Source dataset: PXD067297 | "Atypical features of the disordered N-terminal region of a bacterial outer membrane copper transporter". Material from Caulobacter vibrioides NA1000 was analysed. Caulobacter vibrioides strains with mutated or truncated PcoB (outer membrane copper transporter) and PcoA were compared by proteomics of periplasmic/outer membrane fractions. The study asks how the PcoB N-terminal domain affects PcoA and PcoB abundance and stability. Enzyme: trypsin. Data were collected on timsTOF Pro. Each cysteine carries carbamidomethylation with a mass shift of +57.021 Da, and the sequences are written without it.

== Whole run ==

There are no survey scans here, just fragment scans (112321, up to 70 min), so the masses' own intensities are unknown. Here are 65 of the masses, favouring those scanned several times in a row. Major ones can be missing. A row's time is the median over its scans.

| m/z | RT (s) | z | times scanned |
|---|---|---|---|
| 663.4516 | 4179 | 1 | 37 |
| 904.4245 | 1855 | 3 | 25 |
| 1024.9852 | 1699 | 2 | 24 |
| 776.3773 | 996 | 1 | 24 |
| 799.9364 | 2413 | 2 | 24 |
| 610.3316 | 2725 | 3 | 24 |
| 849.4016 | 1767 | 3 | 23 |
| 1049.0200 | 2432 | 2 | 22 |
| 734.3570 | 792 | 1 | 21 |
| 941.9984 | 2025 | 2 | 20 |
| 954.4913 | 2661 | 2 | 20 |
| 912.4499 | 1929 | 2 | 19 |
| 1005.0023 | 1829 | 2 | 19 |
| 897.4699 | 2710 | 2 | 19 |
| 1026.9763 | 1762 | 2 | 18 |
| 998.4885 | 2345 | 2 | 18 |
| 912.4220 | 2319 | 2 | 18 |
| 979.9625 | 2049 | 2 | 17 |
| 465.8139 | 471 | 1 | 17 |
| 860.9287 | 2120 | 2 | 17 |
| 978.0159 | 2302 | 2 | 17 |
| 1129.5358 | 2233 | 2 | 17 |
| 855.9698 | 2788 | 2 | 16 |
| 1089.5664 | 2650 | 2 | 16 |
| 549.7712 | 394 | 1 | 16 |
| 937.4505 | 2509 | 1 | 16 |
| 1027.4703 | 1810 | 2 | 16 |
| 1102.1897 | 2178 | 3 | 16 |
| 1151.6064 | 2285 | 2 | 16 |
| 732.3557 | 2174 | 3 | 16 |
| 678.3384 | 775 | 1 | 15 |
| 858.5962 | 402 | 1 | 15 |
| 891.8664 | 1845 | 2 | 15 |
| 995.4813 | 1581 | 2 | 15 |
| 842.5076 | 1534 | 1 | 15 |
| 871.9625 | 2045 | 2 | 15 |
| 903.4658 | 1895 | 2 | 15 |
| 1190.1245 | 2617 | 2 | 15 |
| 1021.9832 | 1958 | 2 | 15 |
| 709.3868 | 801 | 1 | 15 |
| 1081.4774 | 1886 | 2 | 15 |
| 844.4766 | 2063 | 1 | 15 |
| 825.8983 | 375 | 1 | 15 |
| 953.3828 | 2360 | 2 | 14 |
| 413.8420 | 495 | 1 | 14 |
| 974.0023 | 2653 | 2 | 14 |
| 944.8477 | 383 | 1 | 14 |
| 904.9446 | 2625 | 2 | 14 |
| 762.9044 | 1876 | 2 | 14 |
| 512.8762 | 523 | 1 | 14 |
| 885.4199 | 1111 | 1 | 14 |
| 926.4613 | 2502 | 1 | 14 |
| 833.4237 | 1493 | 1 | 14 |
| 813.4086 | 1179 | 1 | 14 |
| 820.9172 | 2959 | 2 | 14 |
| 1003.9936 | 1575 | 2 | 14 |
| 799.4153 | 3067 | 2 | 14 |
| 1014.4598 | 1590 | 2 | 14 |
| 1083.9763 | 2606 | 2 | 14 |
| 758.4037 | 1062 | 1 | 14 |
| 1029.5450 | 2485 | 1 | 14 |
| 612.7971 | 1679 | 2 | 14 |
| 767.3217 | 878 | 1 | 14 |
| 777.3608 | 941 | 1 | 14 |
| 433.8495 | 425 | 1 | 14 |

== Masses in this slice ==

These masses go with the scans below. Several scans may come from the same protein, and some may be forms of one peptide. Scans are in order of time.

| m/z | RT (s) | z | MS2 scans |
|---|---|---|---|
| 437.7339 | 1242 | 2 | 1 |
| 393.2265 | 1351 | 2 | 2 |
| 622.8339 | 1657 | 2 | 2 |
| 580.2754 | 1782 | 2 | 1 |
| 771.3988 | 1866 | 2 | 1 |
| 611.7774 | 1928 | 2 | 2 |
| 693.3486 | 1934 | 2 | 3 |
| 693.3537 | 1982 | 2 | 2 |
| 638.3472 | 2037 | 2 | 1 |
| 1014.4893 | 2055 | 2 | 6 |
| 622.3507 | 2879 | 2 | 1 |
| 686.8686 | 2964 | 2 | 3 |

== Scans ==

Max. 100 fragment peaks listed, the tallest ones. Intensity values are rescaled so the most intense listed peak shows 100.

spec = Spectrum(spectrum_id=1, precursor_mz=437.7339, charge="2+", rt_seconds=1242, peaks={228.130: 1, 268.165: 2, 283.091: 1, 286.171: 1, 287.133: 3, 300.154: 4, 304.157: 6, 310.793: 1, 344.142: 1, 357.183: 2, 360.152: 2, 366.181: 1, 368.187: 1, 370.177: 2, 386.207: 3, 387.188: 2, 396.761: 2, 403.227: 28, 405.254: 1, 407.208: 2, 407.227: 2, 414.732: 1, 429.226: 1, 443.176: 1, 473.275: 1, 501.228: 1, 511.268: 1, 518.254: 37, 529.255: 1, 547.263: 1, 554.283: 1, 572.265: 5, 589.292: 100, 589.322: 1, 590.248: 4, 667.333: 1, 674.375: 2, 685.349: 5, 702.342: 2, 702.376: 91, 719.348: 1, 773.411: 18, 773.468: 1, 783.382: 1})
Best candidate: TALADVER (99%)
Protein: Inner membrane protein (CCNA_00072, A0A0H3C2N3)
Assignments: 589.292 y5+, 702.376 y6+, 518.254 y4+, 403.227 y3+, 773.411 y7+, 304.157 y2+, 685.349 y6-NH3+, 572.265 y5-NH3+, 300.154 internal LAD, 287.133 y2-NH3+, 268.165 b3-H2O+, 501.228 y4-NH3+, 344.142 internal DVE, 286.171 b3+

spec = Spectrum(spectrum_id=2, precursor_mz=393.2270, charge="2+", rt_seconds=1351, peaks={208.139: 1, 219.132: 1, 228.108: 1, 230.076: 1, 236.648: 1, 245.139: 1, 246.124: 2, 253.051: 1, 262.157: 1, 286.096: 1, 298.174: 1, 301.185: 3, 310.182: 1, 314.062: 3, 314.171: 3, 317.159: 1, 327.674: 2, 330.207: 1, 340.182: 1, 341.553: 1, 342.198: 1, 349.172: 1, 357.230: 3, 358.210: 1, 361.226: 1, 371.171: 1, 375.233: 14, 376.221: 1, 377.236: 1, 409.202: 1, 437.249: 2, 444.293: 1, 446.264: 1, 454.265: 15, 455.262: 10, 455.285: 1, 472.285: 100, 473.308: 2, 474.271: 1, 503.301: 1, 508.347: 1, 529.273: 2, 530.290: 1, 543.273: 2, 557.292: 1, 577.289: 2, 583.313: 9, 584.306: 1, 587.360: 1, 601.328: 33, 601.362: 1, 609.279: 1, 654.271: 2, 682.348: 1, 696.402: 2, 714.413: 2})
Best candidate: ALEPLSR (98%)
Protein: Inner membrane protein (CCNA_00072, A0A0H3C2N3)
Assignments: 472.285 y4+, 601.328 y5+, 375.233 y3+, 455.262 y4-NH3+, 583.313 y5-H2O+, 314.171 b3+, 357.230 y3-H2O+, 714.413 y6+, 696.402 y6-H2O+, 236.648 y4++, 358.210 y3-NH3+, 584.306 y5-NH3+, 298.174 internal PLS

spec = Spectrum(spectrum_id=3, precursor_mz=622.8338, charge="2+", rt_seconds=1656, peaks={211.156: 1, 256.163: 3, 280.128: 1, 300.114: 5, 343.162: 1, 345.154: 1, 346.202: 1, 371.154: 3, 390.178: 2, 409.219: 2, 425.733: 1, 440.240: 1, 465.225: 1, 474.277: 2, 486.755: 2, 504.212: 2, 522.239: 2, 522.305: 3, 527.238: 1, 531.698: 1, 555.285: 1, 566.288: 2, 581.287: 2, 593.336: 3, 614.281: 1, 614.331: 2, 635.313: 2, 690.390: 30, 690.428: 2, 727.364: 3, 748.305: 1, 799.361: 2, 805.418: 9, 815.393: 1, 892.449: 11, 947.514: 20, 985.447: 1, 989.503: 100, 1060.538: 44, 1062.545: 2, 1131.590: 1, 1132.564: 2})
Best candidate: IAAPSDPALYAR (99%)
Protein: Inner membrane protein (CCNA_00072, A0A0H3C2N3)
Assignments: 989.503 y9+, 1060.538 y10+, 690.390 y6+, 892.449 y8+, 805.418 y7+, 593.336 y5+, 371.154 internal APSD, 522.305 y4+, 256.163 b3+, 566.288 y11++, 581.287 internal PSDPAL, 409.219 y3+, 614.331 prec-NH3++, 555.285 b6+, 1131.590 y11+

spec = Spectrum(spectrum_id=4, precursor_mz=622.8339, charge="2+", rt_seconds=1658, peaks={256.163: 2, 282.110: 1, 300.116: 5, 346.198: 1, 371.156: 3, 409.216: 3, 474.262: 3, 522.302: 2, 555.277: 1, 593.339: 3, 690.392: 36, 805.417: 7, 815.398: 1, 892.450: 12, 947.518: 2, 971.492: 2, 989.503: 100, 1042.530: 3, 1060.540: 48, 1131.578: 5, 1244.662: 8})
The same precursor as scan 3 and at about the same time. Recurring here: scan 3's y4+, y5+, y6+, y7+, y8+, y9+, y10+ and y11+.
Best candidate: IAAPSDPALYAR (99%)
Protein: Inner membrane protein (CCNA_00072, A0A0H3C2N3)
Assignments: 989.503 y9+, 1060.540 y10+, 690.392 y6+, 892.450 y8+, 1244.662 prec+, 805.417 y7+, 1131.578 y11+, 300.116 internal PSD, 371.156 internal APSD, 1042.530 y10-H2O+, 593.339 y5+, 409.216 y3+, 256.163 b3+, 971.492 y9-H2O+, 522.302 y4+, 555.277 b6+, 282.110 internal PSD-H2O

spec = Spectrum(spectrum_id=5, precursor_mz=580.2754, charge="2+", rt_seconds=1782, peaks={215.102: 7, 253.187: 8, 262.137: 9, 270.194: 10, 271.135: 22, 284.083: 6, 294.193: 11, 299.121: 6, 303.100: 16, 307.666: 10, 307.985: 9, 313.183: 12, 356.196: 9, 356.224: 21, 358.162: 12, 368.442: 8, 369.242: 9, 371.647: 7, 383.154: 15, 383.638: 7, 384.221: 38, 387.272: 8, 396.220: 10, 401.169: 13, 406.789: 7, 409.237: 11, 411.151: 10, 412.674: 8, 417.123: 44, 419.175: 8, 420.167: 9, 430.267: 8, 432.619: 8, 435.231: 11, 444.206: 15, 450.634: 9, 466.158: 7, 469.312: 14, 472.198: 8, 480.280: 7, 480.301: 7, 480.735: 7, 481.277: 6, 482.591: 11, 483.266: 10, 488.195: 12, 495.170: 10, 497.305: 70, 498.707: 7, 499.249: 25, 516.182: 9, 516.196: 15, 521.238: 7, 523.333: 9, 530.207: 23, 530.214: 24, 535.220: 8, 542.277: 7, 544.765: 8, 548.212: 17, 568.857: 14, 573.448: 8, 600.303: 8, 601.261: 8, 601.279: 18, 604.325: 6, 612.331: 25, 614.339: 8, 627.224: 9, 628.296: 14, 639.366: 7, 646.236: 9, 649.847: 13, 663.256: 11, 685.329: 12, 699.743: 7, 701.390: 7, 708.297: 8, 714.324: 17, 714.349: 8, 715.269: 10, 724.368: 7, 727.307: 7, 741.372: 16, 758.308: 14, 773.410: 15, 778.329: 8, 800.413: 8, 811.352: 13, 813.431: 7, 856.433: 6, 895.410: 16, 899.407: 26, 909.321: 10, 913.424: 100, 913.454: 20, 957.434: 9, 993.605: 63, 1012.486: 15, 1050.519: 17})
Best candidate: AQALLDEGDVE (99%)
Protein: Inner membrane protein (CCNA_00072, A0A0H3C2N3)
Assignments: 913.424 b9+, 497.305 b5+, 417.123 internal DEGD, 384.221 b4+, 612.331 b6+, 530.207 y5-H2O+, 271.135 b3+, 356.224 a4+, 548.212 y5+, 895.410 b9-H2O+, 741.372 b7+, 1012.486 b10+, 758.308 y7-H2O+, 469.312 a5+, 313.183 internal QAL, 419.175 y4+, 480.280 b5-NH3+

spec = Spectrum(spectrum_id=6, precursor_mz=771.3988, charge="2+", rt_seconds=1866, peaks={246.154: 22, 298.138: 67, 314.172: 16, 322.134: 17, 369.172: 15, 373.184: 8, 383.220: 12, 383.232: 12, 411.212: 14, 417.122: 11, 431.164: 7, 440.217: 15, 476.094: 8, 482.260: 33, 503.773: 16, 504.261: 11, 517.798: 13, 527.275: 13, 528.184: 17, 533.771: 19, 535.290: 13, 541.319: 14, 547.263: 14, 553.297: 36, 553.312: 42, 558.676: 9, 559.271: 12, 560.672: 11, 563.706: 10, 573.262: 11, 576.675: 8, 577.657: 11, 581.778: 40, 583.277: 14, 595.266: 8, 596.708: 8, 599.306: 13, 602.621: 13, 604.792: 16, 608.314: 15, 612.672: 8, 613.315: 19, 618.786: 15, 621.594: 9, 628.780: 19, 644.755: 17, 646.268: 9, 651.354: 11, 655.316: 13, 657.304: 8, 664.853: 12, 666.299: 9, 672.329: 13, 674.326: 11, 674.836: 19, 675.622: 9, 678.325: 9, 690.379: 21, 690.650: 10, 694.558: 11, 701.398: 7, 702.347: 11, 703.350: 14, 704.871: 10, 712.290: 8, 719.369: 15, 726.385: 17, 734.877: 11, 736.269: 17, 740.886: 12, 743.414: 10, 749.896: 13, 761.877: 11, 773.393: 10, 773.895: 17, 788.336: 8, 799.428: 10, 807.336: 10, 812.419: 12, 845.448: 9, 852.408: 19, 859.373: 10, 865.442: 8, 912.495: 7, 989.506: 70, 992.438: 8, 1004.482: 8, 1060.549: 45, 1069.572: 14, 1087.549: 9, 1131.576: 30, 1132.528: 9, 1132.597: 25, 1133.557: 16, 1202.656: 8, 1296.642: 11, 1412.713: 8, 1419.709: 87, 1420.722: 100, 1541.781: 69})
Relative to scan 4, the neutral mass is about 297.13 Da heavier. Shared peaks include scan 4's y9+, y10+ and y11+. Moved by the same mass: scan 4's b3+ to 553.297 (b6+ here), b6+ to 852.408 (b9+ here).
Best candidate: PAEIAAPSDPALYAR (90%)
Protein: Inner membrane protein (CCNA_00072, A0A0H3C2N3)
Assignments: 989.506 y9+, 298.138 b3+, 1060.549 y10+, 553.297 b6+, 482.260 b5+, 1131.576 y11+, 246.154 y2+, 852.408 b9+, 314.172 internal AEI, 719.369 b8-H2O+, 535.290 b6-H2O+, 1296.642 b13+

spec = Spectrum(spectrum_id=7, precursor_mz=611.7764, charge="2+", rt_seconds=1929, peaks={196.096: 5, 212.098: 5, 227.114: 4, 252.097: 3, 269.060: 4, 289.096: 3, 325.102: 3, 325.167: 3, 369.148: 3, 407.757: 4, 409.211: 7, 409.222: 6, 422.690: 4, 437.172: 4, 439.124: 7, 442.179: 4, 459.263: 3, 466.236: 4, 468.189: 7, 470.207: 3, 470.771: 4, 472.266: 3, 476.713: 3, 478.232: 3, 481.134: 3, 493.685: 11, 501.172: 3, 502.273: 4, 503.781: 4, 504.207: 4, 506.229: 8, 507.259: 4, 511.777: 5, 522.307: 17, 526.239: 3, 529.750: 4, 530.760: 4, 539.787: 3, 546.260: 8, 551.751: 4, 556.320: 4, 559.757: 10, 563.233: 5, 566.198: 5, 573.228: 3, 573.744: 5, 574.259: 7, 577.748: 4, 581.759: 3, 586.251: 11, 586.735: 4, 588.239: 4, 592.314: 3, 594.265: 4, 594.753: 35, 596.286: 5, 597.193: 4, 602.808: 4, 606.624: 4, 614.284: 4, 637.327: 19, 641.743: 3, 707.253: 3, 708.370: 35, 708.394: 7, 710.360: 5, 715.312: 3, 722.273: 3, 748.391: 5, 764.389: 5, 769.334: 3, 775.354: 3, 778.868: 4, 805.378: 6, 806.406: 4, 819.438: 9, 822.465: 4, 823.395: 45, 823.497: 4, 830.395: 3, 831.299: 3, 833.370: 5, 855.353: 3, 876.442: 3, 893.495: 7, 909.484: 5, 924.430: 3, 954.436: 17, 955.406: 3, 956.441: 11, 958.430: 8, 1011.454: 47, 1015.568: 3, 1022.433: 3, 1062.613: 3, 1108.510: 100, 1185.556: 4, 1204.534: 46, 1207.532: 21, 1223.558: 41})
Best candidate: NPGMDADLFSR (99%)
Protein: Inner membrane protein (CCNA_00072, A0A0H3C2N3)
Assignments: 1108.510 y10+, 1011.454 y9+, 823.395 y7+, 708.370 y6+, 637.327 y5+, 522.307 y4+, 954.436 y8+, 506.229 y9++, 805.378 y7-H2O+, 409.222 y3+, 252.097 b3-NH3+

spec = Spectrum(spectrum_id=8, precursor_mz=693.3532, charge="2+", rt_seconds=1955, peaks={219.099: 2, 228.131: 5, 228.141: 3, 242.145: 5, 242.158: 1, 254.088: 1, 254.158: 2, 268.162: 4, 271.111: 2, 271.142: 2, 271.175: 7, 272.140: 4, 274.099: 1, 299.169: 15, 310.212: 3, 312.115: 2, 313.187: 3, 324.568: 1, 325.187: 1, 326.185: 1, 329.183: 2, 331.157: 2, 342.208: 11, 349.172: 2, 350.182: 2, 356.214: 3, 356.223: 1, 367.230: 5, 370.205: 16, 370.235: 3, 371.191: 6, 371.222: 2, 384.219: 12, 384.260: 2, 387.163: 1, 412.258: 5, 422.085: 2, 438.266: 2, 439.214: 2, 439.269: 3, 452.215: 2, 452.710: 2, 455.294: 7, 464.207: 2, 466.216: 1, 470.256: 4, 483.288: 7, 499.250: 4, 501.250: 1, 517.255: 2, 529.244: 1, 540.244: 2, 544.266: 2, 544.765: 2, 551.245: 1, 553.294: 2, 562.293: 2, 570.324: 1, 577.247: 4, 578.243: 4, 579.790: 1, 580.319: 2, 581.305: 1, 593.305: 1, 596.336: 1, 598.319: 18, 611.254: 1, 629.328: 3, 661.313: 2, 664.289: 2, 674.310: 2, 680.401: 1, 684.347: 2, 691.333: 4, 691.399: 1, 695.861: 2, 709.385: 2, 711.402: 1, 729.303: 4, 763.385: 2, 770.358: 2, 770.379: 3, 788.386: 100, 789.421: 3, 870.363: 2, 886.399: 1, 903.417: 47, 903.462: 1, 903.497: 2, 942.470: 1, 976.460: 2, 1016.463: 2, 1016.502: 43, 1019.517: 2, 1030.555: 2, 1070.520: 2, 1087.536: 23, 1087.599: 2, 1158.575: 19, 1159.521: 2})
Best candidate: GAVAALDPLNDSSR (99%)
Protein: Inner membrane protein (CCNA_00072, A0A0H3C2N3)
Assignments: 788.386 y7+, 903.417 y8+, 1016.502 y9+, 1087.536 y10+, 1158.575 y11+, 598.319 b7+, 370.205 b5+, 299.169 b4+, 271.175 a4+, 483.288 b6+, 455.294 a6+, 371.191 internal AALD, 228.131 b3+, 578.243 y5+, 691.333 y6+, 629.328 y12++, 313.187 internal AVAA, 770.379 y7-H2O+, 1019.517 b11-H2O+, 544.765 y10++ isotope, 684.347 prec-H2O++, 580.319 b7-H2O+, 452.215 y8++, 1070.520 y10-NH3+, 674.310 y6-NH3+, 464.207 y4+, 544.266 y10++, 570.324 a7+, 886.399 y8-NH3+, 325.187 internal PLN, 579.790 y11++

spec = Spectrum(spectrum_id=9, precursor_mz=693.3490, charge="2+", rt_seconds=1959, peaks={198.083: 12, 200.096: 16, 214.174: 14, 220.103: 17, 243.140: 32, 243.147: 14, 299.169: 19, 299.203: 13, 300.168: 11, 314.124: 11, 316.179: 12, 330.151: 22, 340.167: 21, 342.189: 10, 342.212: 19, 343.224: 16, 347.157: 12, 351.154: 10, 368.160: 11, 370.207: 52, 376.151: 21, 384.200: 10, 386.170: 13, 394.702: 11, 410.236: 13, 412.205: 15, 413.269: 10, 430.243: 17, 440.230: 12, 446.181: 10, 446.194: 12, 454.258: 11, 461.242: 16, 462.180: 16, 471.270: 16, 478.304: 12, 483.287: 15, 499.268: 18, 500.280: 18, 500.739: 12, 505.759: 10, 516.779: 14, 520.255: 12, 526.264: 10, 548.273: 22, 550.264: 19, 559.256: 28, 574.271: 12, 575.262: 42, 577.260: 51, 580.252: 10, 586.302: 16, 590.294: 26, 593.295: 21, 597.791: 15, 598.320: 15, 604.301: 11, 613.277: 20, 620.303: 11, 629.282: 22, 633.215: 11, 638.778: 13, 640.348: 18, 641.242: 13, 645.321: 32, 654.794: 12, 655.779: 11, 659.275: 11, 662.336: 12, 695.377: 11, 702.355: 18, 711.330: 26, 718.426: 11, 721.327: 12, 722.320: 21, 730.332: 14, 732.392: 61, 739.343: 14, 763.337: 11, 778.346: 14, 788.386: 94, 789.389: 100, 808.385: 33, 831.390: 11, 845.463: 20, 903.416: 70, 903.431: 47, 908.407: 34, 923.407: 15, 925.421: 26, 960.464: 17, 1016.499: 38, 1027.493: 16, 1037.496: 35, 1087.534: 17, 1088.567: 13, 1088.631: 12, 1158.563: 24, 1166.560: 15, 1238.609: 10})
The same precursor as scan 8 and at about the same time. Shared peaks include that scan's b5+, b6+, b7+, y7+, y8+, y9+, y10+ and y11+.
Best candidate: GAVAALDPLNDSSR (80%)
Protein: Inner membrane protein (CCNA_00072, A0A0H3C2N3), if the peptide is right
Assignments: 788.386 y7+, 903.416 y8+, 370.207 b5+, 1016.499 y9+, 1158.563 y11+, 342.212 a5+, 299.169 b4+, 1087.534 y10+, 483.287 b6+, 598.320 b7+, 446.194 y4-H2O+, 394.702 y7++, 695.377 b8+

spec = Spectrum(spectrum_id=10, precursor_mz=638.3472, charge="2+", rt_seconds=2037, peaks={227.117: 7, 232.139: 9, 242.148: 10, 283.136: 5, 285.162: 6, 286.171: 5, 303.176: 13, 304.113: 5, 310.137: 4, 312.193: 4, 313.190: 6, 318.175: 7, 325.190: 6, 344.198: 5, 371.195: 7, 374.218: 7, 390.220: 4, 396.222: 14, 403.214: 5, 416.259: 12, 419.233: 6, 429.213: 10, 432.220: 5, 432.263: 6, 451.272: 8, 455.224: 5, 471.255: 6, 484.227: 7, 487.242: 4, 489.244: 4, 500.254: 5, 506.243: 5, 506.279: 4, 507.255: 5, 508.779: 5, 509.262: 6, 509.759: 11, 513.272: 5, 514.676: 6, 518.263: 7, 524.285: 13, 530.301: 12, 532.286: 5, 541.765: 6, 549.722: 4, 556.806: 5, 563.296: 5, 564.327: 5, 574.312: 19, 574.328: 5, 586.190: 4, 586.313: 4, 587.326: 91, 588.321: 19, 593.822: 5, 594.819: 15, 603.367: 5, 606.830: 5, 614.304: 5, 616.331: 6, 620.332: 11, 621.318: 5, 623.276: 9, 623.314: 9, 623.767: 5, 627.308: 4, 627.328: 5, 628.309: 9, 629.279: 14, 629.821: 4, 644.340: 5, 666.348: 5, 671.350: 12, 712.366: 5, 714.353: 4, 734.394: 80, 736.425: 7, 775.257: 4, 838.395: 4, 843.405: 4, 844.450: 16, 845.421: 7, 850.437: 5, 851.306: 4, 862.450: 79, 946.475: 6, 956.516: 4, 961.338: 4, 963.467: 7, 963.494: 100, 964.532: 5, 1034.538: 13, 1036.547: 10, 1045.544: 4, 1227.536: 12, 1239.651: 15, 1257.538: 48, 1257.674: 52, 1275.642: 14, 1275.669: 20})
Best candidate: AGLATQFGNLAGR (90%)
Protein: Inner membrane protein (CCNA_00072, A0A0H3C2N3)
Assignments: 963.494 y9+, 587.326 y6+, 734.394 y7+, 862.450 y8+, 1275.669 prec+, 574.312 y11++, 396.222 b5-H2O+, 1034.538 y10+, 303.176 y3+, 524.285 b6-H2O+, 416.259 y4+, 671.350 b7-H2O+, 530.301 y5+, 242.148 b3+, 232.139 y2+, 845.421 y8-NH3+, 946.475 y9-NH3+, 313.190 b4+, 509.262 y10-NH3++, 513.272 y5-NH3+, 432.220 internal FGNL, 593.822 y12-H2O++, 843.405 b9-NH3+, 629.821 prec-NH3++

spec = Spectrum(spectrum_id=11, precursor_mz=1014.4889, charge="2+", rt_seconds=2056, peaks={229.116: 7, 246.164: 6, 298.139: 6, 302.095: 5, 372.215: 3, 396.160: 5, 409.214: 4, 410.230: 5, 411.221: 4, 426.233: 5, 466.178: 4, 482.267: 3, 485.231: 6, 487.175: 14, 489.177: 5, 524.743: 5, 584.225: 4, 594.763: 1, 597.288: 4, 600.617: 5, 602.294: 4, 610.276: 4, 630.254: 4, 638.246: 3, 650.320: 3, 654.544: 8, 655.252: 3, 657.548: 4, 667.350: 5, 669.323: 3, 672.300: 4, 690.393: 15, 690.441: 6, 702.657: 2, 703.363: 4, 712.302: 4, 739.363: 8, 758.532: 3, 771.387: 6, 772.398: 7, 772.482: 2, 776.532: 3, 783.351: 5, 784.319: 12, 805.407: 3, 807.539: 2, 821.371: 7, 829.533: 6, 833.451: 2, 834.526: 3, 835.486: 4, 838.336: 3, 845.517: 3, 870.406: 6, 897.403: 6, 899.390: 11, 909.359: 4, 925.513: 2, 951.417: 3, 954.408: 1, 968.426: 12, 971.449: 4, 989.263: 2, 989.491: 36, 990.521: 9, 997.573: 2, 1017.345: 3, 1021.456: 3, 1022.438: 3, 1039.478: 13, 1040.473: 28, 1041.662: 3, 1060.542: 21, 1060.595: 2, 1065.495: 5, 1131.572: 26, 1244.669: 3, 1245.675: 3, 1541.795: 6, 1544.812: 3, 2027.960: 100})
Against scan 6, this peptide measures about 486.18 Da heavier. Recurring here: scan 6's y9+, y10+ and y11+. Shifted by that mass: that scan's b3+ to 784.319 (b8+ here), b5+ to 968.426 (b10+ here), b6+ to 1039.478 (b11+ here).
Best candidate: NADADPAEIAAPSDPALYAR (90%)
Protein: Inner membrane protein (CCNA_00072, A0A0H3C2N3)
Assignments: 2027.960 prec+, 989.491 y9+, 1131.572 y11+, 1060.542 y10+, 690.393 y6+, 487.175 b5+, 1039.478 b11+, 968.426 b10+, 784.319 b8+, 771.387 y15++, 1541.795 y15+, 897.403 b9+, 298.139 internal PAE, 302.095 internal DAD, 411.221 internal PAEI, 409.214 y3+, 584.225 b6+, 655.252 b7+, 638.246 b7-NH3+, 1022.438 b11-NH3+, 805.407 y7+, 1021.456 b11-H2O+, 1245.675 y12+ isotope, 951.417 b10-NH3+, 1244.669 y12+

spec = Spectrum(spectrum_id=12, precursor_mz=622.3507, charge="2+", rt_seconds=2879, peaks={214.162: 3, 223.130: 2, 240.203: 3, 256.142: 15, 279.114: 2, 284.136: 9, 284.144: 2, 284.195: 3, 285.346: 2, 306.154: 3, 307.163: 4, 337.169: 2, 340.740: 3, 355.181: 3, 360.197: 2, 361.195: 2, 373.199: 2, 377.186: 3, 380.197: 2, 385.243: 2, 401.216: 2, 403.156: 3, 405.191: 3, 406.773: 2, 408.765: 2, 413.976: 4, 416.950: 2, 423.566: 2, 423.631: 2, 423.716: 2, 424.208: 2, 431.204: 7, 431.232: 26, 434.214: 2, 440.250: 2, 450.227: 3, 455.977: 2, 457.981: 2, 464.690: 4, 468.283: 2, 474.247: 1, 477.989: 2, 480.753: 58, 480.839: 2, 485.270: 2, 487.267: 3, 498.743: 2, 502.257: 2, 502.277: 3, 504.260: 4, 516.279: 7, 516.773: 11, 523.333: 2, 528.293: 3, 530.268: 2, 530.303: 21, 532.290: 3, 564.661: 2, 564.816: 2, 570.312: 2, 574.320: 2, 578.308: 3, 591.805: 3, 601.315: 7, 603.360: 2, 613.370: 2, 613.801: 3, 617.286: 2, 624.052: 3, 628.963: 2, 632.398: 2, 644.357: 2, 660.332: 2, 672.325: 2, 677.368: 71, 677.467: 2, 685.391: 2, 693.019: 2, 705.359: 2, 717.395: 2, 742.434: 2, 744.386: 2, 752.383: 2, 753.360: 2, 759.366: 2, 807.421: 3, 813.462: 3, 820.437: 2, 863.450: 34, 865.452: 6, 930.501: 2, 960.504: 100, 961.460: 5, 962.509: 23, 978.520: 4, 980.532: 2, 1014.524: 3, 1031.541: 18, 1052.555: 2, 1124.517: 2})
Best candidate: VLAPWFVAANR (99%)
Protein: Inner membrane protein (CCNA_00072, A0A0H3C2N3)
Assignments: 960.504 y8+, 677.368 y6+, 480.753 y8++, 863.450 y7+, 431.232 y4+, 530.303 y5+, 1031.541 y9+, 256.142 internal PW-CO, 284.136 internal PW, 431.204 internal PWF, 516.279 y9++, 504.260 internal WFVA, 813.462 b7+, 284.195 b3+, 1014.524 y9-NH3+, 1052.555 b10-NH3+, 360.197 y3+, 423.716 y7-NH3++

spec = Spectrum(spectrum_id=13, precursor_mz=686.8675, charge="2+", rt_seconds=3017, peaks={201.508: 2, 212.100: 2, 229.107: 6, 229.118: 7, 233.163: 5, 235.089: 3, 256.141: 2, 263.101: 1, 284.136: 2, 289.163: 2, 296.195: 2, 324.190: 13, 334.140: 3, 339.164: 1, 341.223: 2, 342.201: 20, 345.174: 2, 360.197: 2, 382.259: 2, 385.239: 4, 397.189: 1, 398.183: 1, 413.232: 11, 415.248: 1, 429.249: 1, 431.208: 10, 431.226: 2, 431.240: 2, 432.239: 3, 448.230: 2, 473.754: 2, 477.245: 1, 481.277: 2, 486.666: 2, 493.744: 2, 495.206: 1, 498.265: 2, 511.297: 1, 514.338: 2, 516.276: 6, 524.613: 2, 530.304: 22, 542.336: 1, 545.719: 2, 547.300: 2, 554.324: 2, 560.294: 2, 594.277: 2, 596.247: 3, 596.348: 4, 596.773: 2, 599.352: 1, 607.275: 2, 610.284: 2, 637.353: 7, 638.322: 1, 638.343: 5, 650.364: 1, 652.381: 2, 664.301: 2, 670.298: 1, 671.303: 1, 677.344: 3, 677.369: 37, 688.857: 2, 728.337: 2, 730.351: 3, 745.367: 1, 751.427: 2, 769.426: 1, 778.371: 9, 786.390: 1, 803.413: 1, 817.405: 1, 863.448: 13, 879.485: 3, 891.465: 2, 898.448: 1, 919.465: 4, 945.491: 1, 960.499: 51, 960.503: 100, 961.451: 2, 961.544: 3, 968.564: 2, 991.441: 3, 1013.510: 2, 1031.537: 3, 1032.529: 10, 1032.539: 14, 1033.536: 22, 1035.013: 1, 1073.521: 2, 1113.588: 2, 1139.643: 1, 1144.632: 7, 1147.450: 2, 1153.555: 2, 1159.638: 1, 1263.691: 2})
Against scan 12, this peptide measures about 129.03 Da heavier. The peaks in common include that scan's y3+, y4+, y5+, y6+, y7+, y8+, y9+ and y9++. Shifted by that mass: that scan's b3+ to 413.232 (b4+ here).
Best candidate: EVLAPWFVAANR (99%)
Protein: Inner membrane protein (CCNA_00072, A0A0H3C2N3)
Assignments: 960.503 y8+, 677.369 y6+, 530.304 y5+, 342.201 b3+, 324.190 b3-H2O+, 863.448 y7+, 413.232 b4+, 431.208 internal PWF, 229.118 b2+, 1144.632 y10+, 516.276 y9++, 1031.537 y9+, 431.240 y4+, 360.197 y3+, 289.163 y2+

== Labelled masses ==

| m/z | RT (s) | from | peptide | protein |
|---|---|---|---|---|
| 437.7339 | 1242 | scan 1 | TALADVER | Inner membrane protein (A0A0H3C2N3) |
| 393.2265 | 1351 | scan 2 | ALEPLSR | Inner membrane protein (A0A0H3C2N3) |
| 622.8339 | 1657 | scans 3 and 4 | IAAPSDPALYAR | Inner membrane protein (A0A0H3C2N3) |
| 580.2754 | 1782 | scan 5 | AQALLDEGDVE | Inner membrane protein (A0A0H3C2N3) |
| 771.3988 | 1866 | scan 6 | PAEIAAPSDPALYAR | Inner membrane protein (A0A0H3C2N3) |
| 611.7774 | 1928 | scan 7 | NPGMDADLFSR | Inner membrane protein (A0A0H3C2N3) |
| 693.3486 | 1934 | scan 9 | GAVAALDPLNDSSR (uncertain) | Inner membrane protein (A0A0H3C2N3), if the peptide is right |
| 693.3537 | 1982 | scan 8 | GAVAALDPLNDSSR | Inner membrane protein (A0A0H3C2N3) |
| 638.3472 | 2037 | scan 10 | AGLATQFGNLAGR | Inner membrane protein (A0A0H3C2N3) |
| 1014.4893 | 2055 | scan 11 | NADADPAEIAAPSDPALYAR | Inner membrane protein (A0A0H3C2N3) |
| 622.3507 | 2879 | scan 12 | VLAPWFVAANR | Inner membrane protein (A0A0H3C2N3) |
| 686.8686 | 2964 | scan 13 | EVLAPWFVAANR | Inner membrane protein (A0A0H3C2N3) |

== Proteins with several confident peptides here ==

- Scans 1, 2, 3, 4, 5, 6, 7, 8, 10, 11, 12 and 13: 11 peptides of Inner membrane protein (CCNA_00072, A0A0H3C2N3). These scans cover residues 2-21, 96-103, 160-166, 173-185, 192-202 and 231-267 of its 298 residues. Scan 9 may belong here too.